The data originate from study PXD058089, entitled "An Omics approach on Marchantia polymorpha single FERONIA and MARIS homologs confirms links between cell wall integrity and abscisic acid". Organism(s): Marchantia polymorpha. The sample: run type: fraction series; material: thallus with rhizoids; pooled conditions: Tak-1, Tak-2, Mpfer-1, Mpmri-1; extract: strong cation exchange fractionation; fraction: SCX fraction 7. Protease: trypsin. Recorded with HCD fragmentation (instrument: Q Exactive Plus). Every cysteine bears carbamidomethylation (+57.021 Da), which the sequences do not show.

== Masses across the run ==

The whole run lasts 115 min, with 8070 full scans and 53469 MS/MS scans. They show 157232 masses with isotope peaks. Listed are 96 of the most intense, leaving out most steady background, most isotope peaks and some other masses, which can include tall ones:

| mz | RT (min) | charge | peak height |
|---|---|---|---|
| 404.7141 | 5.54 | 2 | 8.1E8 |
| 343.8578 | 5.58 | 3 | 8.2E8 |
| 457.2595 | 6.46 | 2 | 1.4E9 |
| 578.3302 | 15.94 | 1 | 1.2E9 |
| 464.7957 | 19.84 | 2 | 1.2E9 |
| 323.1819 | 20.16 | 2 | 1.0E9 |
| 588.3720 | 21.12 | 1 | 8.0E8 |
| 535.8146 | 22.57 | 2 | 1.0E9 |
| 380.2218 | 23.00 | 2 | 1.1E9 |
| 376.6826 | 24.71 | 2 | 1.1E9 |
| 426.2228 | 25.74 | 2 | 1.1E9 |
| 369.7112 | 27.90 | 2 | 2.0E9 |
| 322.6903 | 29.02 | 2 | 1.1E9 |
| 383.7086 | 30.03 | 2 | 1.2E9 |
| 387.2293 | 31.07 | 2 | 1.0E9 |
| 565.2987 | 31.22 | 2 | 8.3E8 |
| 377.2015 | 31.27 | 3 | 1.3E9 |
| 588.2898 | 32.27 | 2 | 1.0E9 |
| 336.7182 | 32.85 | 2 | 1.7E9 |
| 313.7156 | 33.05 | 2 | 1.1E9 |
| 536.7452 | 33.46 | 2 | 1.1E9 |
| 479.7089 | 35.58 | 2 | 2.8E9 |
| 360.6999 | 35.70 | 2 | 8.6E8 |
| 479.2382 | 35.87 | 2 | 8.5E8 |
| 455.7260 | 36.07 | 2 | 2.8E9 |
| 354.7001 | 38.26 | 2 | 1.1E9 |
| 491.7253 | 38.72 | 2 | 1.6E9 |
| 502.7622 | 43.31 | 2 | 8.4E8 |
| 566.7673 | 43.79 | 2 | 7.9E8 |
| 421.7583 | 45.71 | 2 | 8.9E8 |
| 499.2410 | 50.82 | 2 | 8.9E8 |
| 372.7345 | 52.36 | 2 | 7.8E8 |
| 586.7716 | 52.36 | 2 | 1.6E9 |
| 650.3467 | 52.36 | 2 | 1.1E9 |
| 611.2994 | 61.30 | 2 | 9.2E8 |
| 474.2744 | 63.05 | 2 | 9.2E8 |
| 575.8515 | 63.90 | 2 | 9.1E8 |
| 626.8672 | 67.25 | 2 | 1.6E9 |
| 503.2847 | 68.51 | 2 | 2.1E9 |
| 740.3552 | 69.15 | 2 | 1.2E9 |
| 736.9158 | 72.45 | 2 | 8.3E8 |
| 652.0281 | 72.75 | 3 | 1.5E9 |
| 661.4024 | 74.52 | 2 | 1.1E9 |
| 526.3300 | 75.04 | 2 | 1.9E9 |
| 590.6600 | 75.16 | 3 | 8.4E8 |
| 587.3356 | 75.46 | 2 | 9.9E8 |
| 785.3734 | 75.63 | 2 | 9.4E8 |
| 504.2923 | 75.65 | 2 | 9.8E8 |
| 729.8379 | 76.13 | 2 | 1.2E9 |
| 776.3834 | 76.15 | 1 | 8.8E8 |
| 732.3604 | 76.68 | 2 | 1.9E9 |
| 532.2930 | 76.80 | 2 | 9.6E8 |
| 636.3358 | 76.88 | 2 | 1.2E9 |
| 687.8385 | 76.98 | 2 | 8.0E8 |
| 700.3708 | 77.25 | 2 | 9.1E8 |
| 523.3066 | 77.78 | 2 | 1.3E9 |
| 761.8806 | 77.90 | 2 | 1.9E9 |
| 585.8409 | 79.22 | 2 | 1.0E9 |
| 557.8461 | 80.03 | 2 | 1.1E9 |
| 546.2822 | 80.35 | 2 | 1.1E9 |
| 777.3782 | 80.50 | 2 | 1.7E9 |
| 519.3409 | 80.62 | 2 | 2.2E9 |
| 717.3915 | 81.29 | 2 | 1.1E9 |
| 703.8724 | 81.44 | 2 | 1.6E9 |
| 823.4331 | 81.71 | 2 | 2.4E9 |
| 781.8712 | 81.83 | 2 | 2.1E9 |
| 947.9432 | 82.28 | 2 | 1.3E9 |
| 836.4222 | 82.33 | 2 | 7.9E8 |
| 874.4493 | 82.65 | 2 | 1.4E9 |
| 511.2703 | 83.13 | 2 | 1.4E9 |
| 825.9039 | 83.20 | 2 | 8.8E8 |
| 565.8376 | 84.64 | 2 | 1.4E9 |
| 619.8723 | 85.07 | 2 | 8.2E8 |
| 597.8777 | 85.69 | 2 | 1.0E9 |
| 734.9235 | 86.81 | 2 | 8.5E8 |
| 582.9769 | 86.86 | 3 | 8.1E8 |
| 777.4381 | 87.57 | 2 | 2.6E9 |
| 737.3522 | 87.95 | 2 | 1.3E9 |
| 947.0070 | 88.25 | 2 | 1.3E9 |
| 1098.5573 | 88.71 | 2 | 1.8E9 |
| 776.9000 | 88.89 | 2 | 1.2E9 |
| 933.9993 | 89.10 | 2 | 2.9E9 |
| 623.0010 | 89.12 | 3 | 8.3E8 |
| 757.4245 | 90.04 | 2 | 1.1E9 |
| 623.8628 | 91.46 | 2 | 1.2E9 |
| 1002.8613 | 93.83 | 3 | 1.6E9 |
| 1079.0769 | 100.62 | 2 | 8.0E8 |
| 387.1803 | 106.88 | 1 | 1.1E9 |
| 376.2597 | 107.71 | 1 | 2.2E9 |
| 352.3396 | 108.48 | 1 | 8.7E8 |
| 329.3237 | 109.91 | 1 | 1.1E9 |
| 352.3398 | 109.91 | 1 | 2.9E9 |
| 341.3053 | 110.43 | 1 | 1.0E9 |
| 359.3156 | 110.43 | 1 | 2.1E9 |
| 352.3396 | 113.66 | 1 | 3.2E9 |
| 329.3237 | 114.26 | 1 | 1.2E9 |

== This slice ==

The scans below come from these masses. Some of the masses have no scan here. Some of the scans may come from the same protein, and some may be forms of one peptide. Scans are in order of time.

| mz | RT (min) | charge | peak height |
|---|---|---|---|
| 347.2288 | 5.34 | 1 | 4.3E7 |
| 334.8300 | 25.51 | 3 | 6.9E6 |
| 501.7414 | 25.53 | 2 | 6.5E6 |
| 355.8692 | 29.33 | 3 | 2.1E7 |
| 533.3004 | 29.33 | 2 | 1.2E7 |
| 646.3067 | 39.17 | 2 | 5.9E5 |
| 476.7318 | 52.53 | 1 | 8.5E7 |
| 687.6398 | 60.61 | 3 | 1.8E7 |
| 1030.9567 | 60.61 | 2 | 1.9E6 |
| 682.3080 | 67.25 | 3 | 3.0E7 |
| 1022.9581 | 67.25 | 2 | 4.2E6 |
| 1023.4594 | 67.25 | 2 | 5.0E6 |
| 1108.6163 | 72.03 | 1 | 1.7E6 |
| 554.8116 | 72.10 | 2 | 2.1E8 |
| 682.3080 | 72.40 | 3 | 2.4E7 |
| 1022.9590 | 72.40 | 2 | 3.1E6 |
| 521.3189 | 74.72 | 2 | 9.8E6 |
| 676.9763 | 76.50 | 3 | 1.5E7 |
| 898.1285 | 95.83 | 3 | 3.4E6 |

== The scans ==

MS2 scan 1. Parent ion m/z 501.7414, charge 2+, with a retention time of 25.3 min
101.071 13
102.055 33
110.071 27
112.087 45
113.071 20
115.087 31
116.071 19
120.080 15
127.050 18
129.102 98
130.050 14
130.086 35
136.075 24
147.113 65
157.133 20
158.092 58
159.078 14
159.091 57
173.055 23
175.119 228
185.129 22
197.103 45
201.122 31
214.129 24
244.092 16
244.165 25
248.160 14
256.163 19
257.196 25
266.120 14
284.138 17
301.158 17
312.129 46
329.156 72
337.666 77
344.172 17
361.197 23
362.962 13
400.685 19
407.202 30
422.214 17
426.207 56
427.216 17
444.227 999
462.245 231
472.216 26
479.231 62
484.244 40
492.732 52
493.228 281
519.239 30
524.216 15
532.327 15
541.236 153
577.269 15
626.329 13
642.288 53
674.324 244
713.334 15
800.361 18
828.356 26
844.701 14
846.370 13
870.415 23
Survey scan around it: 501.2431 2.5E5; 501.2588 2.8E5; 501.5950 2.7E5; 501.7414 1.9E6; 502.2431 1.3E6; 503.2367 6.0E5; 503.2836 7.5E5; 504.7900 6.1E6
Assignments: 175.119 (y1+ +R), 361.197 (y2+ +W), 462.245 (y3+ +T), 577.269 (y4+ +D), 674.324 (y5+ +P), 337.666 (y5++), 444.227 (y7++ +GR), 173.055 (b2+ +N[Deamidated]G), 329.156 (b3+ +R), 426.207 (b4+ +P), 541.236 (b5+ +D), 642.288 (b6+ +T), 828.356 (b7+ +W), 158.092 (y1-NH3+), 344.172 (y2-NH3+), 407.202 (y6-NH3++), 870.415 (y7-NH3+), 312.129 (b3-NH3+), 301.158 (a3+), 492.732 (prec-H2O++), 493.228 (prec-NH3++), 214.129 (int(GR)), 112.087 (R-NH3 immonium), 159.091 (W immonium)
Suggested sequence: N[Deamidated]GRPDTWR (firm, 99%)
Protein: phosphoglycerate mutase (2,3-diphosphoglycerate-independent) (AXG93_2528s1830, A0A176WRA1)

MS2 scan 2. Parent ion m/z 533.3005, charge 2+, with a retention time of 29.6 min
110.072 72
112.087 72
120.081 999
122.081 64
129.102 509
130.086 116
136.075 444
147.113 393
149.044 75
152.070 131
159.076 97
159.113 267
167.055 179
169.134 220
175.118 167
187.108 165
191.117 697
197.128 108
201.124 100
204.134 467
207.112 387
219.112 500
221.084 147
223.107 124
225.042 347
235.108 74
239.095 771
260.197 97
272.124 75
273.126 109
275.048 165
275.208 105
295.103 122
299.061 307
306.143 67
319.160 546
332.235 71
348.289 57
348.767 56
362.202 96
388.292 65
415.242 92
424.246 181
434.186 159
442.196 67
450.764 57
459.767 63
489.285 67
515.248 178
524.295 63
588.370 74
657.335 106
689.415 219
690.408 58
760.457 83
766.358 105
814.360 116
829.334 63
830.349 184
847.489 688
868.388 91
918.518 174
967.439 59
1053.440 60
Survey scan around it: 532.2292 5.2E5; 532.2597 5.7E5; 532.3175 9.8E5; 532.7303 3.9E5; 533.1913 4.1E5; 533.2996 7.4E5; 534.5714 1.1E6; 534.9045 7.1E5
Assignments: 147.113 (y1+ +K), 275.208 (y2+ +K), 388.292 (y3+ +L), 588.370 (y5+ +EA), 689.415 (y6+ +T), 760.457 (y7+ +A), 847.489 (y8+ +S), 424.246 (y8++), 918.518 (y9+ +A), 459.767 (y9++), 219.112 (b2+ +FA), 306.143 (b3+ +S), 129.102 (y1-H2O+), 130.086 (y1-NH3+), 415.242 (y8-H2O++), 450.764 (y9-H2O++), 191.117 (a2+), 524.295 (prec-H2O++), 120.081 (F immonium)
Suggested sequence: FASATEALKK (firm, 99%)
Protein: phosphoglycerate mutase (2,3-diphosphoglycerate-independent) (AXG93_2528s1830, A0A176WRA1)

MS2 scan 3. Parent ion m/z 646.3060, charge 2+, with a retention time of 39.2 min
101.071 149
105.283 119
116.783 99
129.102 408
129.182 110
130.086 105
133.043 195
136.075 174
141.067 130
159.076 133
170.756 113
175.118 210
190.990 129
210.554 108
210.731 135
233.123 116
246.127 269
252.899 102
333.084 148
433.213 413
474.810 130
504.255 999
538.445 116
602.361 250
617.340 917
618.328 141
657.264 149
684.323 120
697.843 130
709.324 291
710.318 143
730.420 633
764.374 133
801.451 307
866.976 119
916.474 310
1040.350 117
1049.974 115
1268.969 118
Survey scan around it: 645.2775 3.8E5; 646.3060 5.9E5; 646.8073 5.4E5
Assignments: 175.118 (y1+ +R), 433.213 (y5+), 504.255 (y6+ +A), 617.340 (y7+ +I), 730.420 (y8+ +L), 801.451 (y9+ +A), 916.474 (y10+ +D), 159.076 (b2+ +AS), 141.067 (b2-H2O+), 657.264 (b7-H2O+), 333.084 (int(GCD)), 133.043 (C(cam) immonium)
Suggested sequence: ASGCDALIASGGGR (firm, 99%)
Protein: phosphoglycerate mutase (2,3-diphosphoglycerate-independent) (AXG93_2528s1830, A0A176WRA1)

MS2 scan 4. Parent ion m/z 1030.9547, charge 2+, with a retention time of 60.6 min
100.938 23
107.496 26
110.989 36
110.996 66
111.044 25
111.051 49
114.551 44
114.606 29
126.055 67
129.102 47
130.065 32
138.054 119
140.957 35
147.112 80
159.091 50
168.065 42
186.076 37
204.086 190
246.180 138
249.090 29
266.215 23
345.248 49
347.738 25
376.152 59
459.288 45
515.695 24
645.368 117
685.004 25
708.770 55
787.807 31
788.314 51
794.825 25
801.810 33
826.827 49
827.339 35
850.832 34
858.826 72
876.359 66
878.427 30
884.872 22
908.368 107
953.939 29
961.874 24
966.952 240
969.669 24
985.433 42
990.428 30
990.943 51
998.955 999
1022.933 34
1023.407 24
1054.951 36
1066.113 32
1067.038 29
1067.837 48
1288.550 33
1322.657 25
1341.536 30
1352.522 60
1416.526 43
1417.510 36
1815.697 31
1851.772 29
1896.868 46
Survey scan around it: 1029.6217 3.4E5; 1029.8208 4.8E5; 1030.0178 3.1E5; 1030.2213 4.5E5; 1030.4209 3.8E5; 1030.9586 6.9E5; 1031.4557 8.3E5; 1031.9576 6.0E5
Assignments: 147.112 (y1+ +K), 246.180 (y2+ +V), 345.248 (y3+ +V), 459.288 (y4+ +N), 645.368 (y5+ +W), 1322.657 (y10+), 376.152 (b3+ +M[Oxidation]EV), 1416.526 (b11+), 708.770 (b11++), 801.810 (b12++ +W), 858.826 (b13++ +N), 1815.697 (b14+ +V), 908.368 (b14++), 129.102 (y1-H2O+), 249.090 (a2+), 998.955 (prec-CH4SO++), 159.091 (W immonium)
Suggested sequence: M[Oxidation]EVTM[Oxidation]DRYENDWNVVK (good, 90%)
Protein: phosphoglycerate mutase (2,3-diphosphoglycerate-independent) (AXG93_2528s1830, A0A176WRA1)

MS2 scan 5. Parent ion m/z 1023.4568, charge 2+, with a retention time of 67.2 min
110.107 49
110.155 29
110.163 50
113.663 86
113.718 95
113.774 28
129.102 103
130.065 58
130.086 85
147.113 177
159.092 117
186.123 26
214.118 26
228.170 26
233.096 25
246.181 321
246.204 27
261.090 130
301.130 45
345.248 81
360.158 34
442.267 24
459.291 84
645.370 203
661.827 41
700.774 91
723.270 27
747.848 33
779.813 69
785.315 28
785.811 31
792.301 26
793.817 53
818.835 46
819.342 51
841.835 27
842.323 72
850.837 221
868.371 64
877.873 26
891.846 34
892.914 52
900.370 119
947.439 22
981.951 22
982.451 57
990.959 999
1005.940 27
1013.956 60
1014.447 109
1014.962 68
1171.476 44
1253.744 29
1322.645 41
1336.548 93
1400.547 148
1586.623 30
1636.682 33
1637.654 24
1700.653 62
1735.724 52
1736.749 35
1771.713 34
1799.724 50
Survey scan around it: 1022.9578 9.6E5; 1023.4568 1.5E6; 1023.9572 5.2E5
Assignments: 147.113 (y1+ +K), 246.181 (y2+ +V), 345.248 (y3+ +V), 459.291 (y4+ +N), 645.370 (y5+ +W), 1322.645 (y10+), 661.827 (y10++), 892.914 (y14++), 261.090 (b2+ +ME), 360.158 (b3+ +V), 723.270 (b6+ +TM[Oxidation]D), 1171.476 (b9+ +RYE), 1400.547 (b11+ +ND), 700.774 (b11++), 1586.623 (b12+ +W), 793.817 (b12++), 1700.653 (b13+ +N), 850.837 (b13++), 1799.724 (b14+ +V), 900.370 (b14++), 129.102 (y1-H2O+), 130.086 (y1-NH3+), 228.170 (y2-H2O+), 442.267 (y4-NH3+), 1336.548 (b11-CH4SO+), 841.835 (b13-H2O++), 842.323 (b13-NH3++), 1735.724 (b14-CH4SO+), 233.096 (a2+), 990.959 (prec-CH4SO++), 1013.956 (prec-H2O++), 1014.447 (prec-NH3++), 186.123 (int(NV-CO)), 214.118 (int(NV)), 301.130 (int(WN)), 159.092 (W immonium)
Suggested sequence: MEVTM[Oxidation]DRYENDWNVVK at M+1 (firm, 99%)
Protein: phosphoglycerate mutase (2,3-diphosphoglycerate-independent) (AXG93_2528s1830, A0A176WRA1)

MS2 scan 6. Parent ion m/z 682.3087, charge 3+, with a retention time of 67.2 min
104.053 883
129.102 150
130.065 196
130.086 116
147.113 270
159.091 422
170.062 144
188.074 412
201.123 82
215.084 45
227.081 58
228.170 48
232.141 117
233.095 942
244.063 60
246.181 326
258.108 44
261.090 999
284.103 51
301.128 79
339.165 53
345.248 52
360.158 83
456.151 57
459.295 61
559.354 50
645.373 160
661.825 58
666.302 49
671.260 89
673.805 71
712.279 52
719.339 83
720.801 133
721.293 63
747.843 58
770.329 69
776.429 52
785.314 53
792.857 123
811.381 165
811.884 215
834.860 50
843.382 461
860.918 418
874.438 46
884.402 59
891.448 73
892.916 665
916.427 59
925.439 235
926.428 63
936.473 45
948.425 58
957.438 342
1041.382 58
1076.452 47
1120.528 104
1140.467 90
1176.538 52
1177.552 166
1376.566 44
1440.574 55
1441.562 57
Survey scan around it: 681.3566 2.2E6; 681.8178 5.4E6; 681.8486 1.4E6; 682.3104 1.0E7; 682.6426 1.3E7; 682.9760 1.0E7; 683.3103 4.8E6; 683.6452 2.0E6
Compared with scan 4, this peptide measures about 15.99 Da lighter. Shared peaks include scan 4's y1+, y2+, y3+, y4+ and y5+. Shifted by that mass: that scan's b3+ to 360.158.
Assignments: 147.113 (y1+ +K), 246.181 (y2+ +V), 345.248 (y3+ +V), 459.295 (y4+ +N), 645.373 (y5+ +W), 874.438 (y7+ +ND), 661.825 (y10++ +RYE), 719.339 (y11++ +D), 792.857 (y12++ +M[Oxidation]), 843.382 (y13++ +T), 892.916 (y14++ +V), 957.438 (y15++ +E), 261.090 (b2+ +ME), 360.158 (b3+ +V), 129.102 (y1-H2O+), 130.086 (y1-NH3+), 228.170 (y2-H2O+), 811.381 (y13-CH4SO++), 834.860 (y13-NH3++), 860.918 (y14-CH4SO++), 884.402 (y14-NH3++), 925.439 (y15-CH4SO++), 948.425 (y15-H2O++), 233.095 (a2+), 201.123 (int(VT)), 301.128 (int(WN)), 104.053 (M immonium), 159.091 (W immonium), 811.884 (y13-CH4SO++ iso1)
Suggested sequence: MEVTM[Oxidation]DRYENDWNVVK (firm, 99%)
Protein: phosphoglycerate mutase (2,3-diphosphoglycerate-independent) (AXG93_2528s1830, A0A176WRA1)

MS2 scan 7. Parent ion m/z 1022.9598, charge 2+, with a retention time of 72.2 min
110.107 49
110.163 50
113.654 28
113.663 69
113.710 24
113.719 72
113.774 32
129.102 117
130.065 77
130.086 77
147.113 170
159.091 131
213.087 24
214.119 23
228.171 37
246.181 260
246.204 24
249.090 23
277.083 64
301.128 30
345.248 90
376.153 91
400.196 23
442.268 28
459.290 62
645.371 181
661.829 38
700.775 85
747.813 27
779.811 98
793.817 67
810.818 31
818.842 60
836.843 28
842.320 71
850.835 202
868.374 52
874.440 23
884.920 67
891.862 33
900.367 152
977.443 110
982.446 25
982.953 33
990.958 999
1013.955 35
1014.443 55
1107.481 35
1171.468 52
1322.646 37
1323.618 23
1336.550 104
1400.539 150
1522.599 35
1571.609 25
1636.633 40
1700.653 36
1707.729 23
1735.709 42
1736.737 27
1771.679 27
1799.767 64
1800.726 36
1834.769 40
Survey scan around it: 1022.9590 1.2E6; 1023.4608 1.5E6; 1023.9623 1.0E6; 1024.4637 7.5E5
The same neutral mass as scan 6, at another charge, but 5 min later. A modification may sit on another residue here, which would move the fragments between the two sites. Recurring here: scan 6's y1+, y2+, y3+, y4+, y5+, y7+ and y10++.
Assignments: 147.113 (y1+ +K), 246.181 (y2+ +V), 345.248 (y3+ +V), 459.290 (y4+ +N), 645.371 (y5+ +W), 874.440 (y7+ +ND), 1322.646 (y10+ +RYE), 661.829 (y10++), 884.920 (y14++), 277.083 (b2+ +M[Oxidation]E), 376.153 (b3+ +V), 1171.468 (b9+), 1400.539 (b11+ +ND), 700.775 (b11++), 793.817 (b12++ +W), 1700.653 (b13+ +N), 850.835 (b13++), 900.367 (b14++ +V), 129.102 (y1-H2O+), 130.086 (y1-NH3+), 228.171 (y2-H2O+), 442.268 (y4-NH3+), 213.087 (b2-CH4SO+), 1107.481 (b9-CH4SO+), 1336.550 (b11-CH4SO+), 842.320 (b13-NH3++), 891.862 (b14-NH3++), 249.090 (a2+), 990.958 (prec-CH4SO++), 1013.955 (prec-H2O++), 1014.443 (prec-NH3++), 214.119 (int(NV)), 301.128 (int(WN)), 400.196 (int(WNV)), 159.091 (W immonium)
Suggested sequence: M[Oxidation]EVTMDRYENDWNVVK (firm, 99%)
Protein: phosphoglycerate mutase (2,3-diphosphoglycerate-independent) (AXG93_2528s1830, A0A176WRA1)

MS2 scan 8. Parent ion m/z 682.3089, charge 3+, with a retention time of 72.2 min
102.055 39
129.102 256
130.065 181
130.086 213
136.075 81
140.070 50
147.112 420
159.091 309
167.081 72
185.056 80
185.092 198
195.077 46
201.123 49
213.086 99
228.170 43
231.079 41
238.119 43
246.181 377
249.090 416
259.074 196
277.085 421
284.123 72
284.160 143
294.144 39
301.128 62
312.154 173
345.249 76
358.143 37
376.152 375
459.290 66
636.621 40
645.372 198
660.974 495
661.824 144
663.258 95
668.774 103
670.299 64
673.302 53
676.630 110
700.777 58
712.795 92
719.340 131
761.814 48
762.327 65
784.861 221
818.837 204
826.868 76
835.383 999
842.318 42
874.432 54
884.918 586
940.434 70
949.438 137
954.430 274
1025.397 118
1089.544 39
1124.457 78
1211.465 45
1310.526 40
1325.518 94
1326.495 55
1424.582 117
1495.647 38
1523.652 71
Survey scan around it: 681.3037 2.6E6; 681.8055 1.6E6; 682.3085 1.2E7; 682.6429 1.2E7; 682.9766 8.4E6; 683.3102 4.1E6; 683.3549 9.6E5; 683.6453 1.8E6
Same neutral mass as scan 7, in a different charge state and at about the same time. Shared peaks include scan 7's y1+, y2+, y3+, y4+, y5+, y7+, y10++ and y14++.
Assignments: 147.112 (y1+ +K), 246.181 (y2+ +V), 345.249 (y3+ +V), 459.290 (y4+ +N), 645.372 (y5+ +W), 874.432 (y7+ +ND), 661.824 (y10++ +RYE), 719.340 (y11++ +D), 784.861 (y12++ +M), 835.383 (y13++ +T), 884.918 (y14++ +V), 949.438 (y15++ +E), 277.085 (b2+ +M[Oxidation]E), 376.152 (b3+ +V), 700.777 (b11++), 129.102 (y1-H2O+), 130.086 (y1-NH3+), 228.170 (y2-H2O+), 826.868 (y13-NH3++), 940.434 (y15-H2O++), 213.086 (b2-CH4SO+), 259.074 (b2-H2O+), 312.154 (b3-CH4SO+), 358.143 (b3-H2O+), 1025.397 (b8-NH3+), 842.318 (b13-NH3++), 249.090 (a2+), 660.974 (prec-CH4SO+++), 676.630 (prec-NH3+++), 201.123 (int(VT)), 301.128 (int(WN)), 102.055 (E immonium), 136.075 (Y immonium), 159.091 (W immonium)
Suggested sequence: M[Oxidation]EVTMDRYENDWNVVK (firm, 99%)
Protein: phosphoglycerate mutase (2,3-diphosphoglycerate-independent) (AXG93_2528s1830, A0A176WRA1)

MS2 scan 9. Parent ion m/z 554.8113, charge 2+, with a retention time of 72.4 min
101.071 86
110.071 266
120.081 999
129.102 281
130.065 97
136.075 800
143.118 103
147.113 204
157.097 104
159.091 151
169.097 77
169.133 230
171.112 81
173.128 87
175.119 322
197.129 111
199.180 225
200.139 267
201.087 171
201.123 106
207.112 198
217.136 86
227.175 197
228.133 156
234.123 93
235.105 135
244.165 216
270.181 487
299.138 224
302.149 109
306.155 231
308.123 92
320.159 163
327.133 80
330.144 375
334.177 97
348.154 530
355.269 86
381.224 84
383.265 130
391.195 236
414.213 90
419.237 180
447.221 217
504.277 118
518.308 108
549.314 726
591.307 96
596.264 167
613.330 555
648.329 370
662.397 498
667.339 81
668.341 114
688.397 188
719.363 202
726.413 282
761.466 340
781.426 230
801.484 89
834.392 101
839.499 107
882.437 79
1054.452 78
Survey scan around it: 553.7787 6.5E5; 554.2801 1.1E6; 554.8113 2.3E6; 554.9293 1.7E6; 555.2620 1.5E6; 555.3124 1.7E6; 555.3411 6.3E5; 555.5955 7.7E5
Assignments: 147.113 (y1+ +K), 244.165 (y2+ +P), 381.224 (y3+ +H), 549.314 (y5+ +PA), 662.397 (y6+ +L), 761.466 (y7+ +V), 201.087 (b2+ +[Acetyl]-AS), 348.154 (b3+ +F), 447.221 (b4+ +V), 129.102 (y1-H2O+), 330.144 (b3-H2O+), 320.159 (a3+), 306.155 (int(PAH)), 334.177 (int(SFV)), 419.237 (int(LPAH)), 110.071 (H immonium), 120.081 (F immonium)
Suggested sequence: [Acetyl]-ASFVLPAHPK (firm, 99%)
Protein: phosphoglycerate mutase (2,3-diphosphoglycerate-independent) (AXG93_2528s1830, A0A176WRA1)

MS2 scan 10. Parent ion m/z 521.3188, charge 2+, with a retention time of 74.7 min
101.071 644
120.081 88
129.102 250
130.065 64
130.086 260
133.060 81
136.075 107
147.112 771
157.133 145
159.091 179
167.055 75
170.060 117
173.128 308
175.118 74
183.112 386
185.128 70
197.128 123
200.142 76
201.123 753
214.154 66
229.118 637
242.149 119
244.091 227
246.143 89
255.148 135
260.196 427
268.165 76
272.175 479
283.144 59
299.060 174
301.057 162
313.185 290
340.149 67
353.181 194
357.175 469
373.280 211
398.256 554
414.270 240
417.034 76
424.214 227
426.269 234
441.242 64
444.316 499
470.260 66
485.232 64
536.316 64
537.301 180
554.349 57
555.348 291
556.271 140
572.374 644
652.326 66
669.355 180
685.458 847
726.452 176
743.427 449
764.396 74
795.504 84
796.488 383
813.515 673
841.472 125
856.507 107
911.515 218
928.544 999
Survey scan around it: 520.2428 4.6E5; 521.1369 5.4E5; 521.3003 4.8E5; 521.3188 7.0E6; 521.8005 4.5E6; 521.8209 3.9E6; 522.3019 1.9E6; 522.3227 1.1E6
Assignments: 147.112 (y1+ +K), 260.196 (y2+ +I), 373.280 (y3+ +L), 444.316 (y4+ +A), 572.374 (y5+ +Q), 685.458 (y6+ +L), 813.515 (y7+ +Q), 928.544 (y8+ +D), 229.118 (b2+ +LD), 357.175 (b3+ +Q), 470.260 (b4+ +L), 669.355 (b6+ +QA), 129.102 (y1-H2O+), 130.086 (y1-NH3+), 555.348 (y5-NH3+), 796.488 (y7-NH3+), 911.515 (y8-NH3+), 340.149 (b3-NH3+), 652.326 (b6-NH3+), 201.123 (a2+), 157.133 (int(AL-CO)), 185.128 (int(AL)), 214.154 (int(QL-CO)), 242.149 (int(QL)), 244.091 (int(DQ)), 313.185 (int(LQA)), 426.269 (int(LQAL)), 441.242 (int(QLQA)), 485.232 (int(DQLQ)), 101.071 (Q immonium)
Suggested sequence: LDQLQALIK (firm, 99%)
Protein: phosphoglycerate mutase (2,3-diphosphoglycerate-independent) (AXG93_2528s1830, A0A176WRA1)

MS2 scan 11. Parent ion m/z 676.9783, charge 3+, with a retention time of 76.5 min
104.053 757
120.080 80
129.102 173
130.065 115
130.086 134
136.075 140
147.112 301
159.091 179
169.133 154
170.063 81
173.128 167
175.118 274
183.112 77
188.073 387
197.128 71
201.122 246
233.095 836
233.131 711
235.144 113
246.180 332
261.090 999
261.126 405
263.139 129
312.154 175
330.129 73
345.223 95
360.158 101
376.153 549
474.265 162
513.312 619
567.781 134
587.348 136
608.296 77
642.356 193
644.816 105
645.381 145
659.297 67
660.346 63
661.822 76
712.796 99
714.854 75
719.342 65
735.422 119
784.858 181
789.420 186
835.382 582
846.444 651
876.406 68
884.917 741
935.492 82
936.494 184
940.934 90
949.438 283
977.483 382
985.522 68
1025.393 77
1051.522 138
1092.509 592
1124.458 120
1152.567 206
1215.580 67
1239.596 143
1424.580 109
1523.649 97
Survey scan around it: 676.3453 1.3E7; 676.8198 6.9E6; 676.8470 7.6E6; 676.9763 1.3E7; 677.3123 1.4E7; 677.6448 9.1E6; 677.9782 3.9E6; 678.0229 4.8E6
Compared with scan 6, the neutral mass is about 15.99 Da lighter. The peaks in common include that scan's b2+, b3+, y1+, y2+, y10++ and y11++. Moved by the same mass, divided by the ion's charge: scan 6's y12++ to 784.858, y13++ to 835.382, y14++ to 884.917, y15++ to 949.438.
Assignments: 147.112 (y1+ +K), 246.180 (y2+ +V), 173.128 (y3++ +V), 661.822 (y10++), 719.342 (y11++ +D), 784.858 (y12++ +M), 835.382 (y13++ +T), 884.917 (y14++ +V), 949.438 (y15++ +E), 261.090 (b2+ +ME), 360.158 (b3+ +V), 129.102 (y1-H2O+), 130.086 (y1-NH3+), 876.406 (y14-NH3++), 233.095 (a2+), 183.112 (int(VT-H2O)), 201.122 (int(VT)), 104.053 (M immonium), 136.075 (Y immonium), 159.091 (W immonium)
Suggested sequence: MEVTMDRYENDWNVVK (firm, 99%)
Protein: phosphoglycerate mutase (2,3-diphosphoglycerate-independent) (AXG93_2528s1830, A0A176WRA1)

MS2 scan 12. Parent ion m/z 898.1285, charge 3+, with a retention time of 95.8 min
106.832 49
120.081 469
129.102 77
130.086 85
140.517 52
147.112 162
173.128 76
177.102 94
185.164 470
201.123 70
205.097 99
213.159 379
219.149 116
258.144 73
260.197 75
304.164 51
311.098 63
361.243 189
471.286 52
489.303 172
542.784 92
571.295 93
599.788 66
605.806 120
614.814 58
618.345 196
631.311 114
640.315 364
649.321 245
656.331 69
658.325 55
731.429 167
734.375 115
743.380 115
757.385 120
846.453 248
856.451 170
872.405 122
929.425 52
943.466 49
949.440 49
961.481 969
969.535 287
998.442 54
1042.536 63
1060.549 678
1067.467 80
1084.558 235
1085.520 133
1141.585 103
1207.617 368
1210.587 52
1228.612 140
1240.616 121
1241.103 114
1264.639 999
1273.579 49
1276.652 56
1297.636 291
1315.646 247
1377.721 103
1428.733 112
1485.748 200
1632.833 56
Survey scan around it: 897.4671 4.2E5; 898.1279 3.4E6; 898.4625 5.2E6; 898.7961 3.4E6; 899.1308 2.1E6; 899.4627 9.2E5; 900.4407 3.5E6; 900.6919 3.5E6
Assignments: 147.112 (y1+ +K), 260.197 (y2+ +L), 361.243 (y3+ +T), 489.303 (y4+ +Q), 618.345 (y5+ +E), 731.429 (y6+ +L), 846.453 (y7+ +D), 961.481 (y8+ +D), 1060.549 (y9+ +V), 1207.617 (y10+ +F), 1264.639 (y11+ +G), 1377.721 (y12+ +L), 1240.616 (y23++), 213.159 (b2+ +VL), 757.385 (b7+), 856.451 (b8+ +V), 969.535 (b9+ +L), 1084.558 (b10+ +D), 542.784 (b10++), 1141.585 (b11+ +G), 571.295 (b11++), 1228.612 (b12+ +S), 614.814 (b12++), 1315.646 (b13+ +S), 658.325 (b13++), 1428.733 (b14+ +L), 1485.748 (b15+ +G), 743.380 (b15++), 1632.833 (b16+ +F), 129.102 (y1-H2O+), 130.086 (y1-NH3+), 943.466 (y8-H2O+), 1042.536 (y9-H2O+), 605.806 (b12-H2O++), 1297.636 (b13-H2O+), 649.321 (b13-H2O++), 734.375 (b15-H2O++), 185.164 (a2+), 173.128 (int(SL-CO)), 177.102 (int(GF-CO)), 201.123 (int(SL)), 205.097 (int(GF)), 258.144 (int(SLG)), 304.164 (int(GFV)), 120.081 (F immonium)
Suggested sequence: VLTDGRDVLDGSSLGFVDDLEQTLK (firm, 99%)
Protein: phosphoglycerate mutase (2,3-diphosphoglycerate-independent) (AXG93_2528s1830, A0A176WRA1)

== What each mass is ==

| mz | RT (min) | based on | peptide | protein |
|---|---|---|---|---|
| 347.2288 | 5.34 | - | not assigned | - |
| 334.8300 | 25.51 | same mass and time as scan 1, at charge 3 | N[Deamidated]GRPDTWR | phosphoglycerate mutase (2,3-diphosphoglycerate-independent) (A0A176WRA1) |
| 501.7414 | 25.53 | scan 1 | N[Deamidated]GRPDTWR | phosphoglycerate mutase (2,3-diphosphoglycerate-independent) (A0A176WRA1) |
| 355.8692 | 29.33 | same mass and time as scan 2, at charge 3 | FASATEALKK | phosphoglycerate mutase (2,3-diphosphoglycerate-independent) (A0A176WRA1) |
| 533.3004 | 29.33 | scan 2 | FASATEALKK | phosphoglycerate mutase (2,3-diphosphoglycerate-independent) (A0A176WRA1) |
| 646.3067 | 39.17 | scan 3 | ASGCDALIASGGGR | phosphoglycerate mutase (2,3-diphosphoglycerate-independent) (A0A176WRA1) |
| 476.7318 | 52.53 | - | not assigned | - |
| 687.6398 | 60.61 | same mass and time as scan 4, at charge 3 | M[Oxidation]EVTM[Oxidation]DRYENDWNVVK | phosphoglycerate mutase (2,3-diphosphoglycerate-independent) (A0A176WRA1) |
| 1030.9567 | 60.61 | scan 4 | M[Oxidation]EVTM[Oxidation]DRYENDWNVVK | phosphoglycerate mutase (2,3-diphosphoglycerate-independent) (A0A176WRA1) |
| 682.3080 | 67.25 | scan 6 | MEVTM[Oxidation]DRYENDWNVVK | phosphoglycerate mutase (2,3-diphosphoglycerate-independent) (A0A176WRA1) |
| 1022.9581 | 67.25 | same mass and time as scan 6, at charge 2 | MEVTM[Oxidation]DRYENDWNVVK | phosphoglycerate mutase (2,3-diphosphoglycerate-independent) (A0A176WRA1) |
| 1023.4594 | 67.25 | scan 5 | MEVTM[Oxidation]DRYENDWNVVK at M+1 | phosphoglycerate mutase (2,3-diphosphoglycerate-independent) (A0A176WRA1) |
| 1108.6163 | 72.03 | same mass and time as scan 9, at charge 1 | [Acetyl]-ASFVLPAHPK | phosphoglycerate mutase (2,3-diphosphoglycerate-independent) (A0A176WRA1) |
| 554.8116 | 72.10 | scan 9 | [Acetyl]-ASFVLPAHPK | phosphoglycerate mutase (2,3-diphosphoglycerate-independent) (A0A176WRA1) |
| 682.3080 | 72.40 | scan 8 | M[Oxidation]EVTMDRYENDWNVVK | phosphoglycerate mutase (2,3-diphosphoglycerate-independent) (A0A176WRA1) |
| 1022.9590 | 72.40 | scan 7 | M[Oxidation]EVTMDRYENDWNVVK | phosphoglycerate mutase (2,3-diphosphoglycerate-independent) (A0A176WRA1) |
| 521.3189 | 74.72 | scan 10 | LDQLQALIK | phosphoglycerate mutase (2,3-diphosphoglycerate-independent) (A0A176WRA1) |
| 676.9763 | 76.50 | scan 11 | MEVTMDRYENDWNVVK | phosphoglycerate mutase (2,3-diphosphoglycerate-independent) (A0A176WRA1) |
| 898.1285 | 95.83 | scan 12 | VLTDGRDVLDGSSLGFVDDLEQTLK | phosphoglycerate mutase (2,3-diphosphoglycerate-independent) (A0A176WRA1) |

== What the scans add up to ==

- Scans 1, 2, 3, 4, 5, 6, 7, 8, 9, 10, 11 and 12: 7 peptides of phosphoglycerate mutase (2,3-diphosphoglycerate-independent) (AXG93_2528s1830, A0A176WRA1). These scans cover residues 2-11, 50-57, 139-147, 161-185, 189-218 and 233-242 of its 567 residues.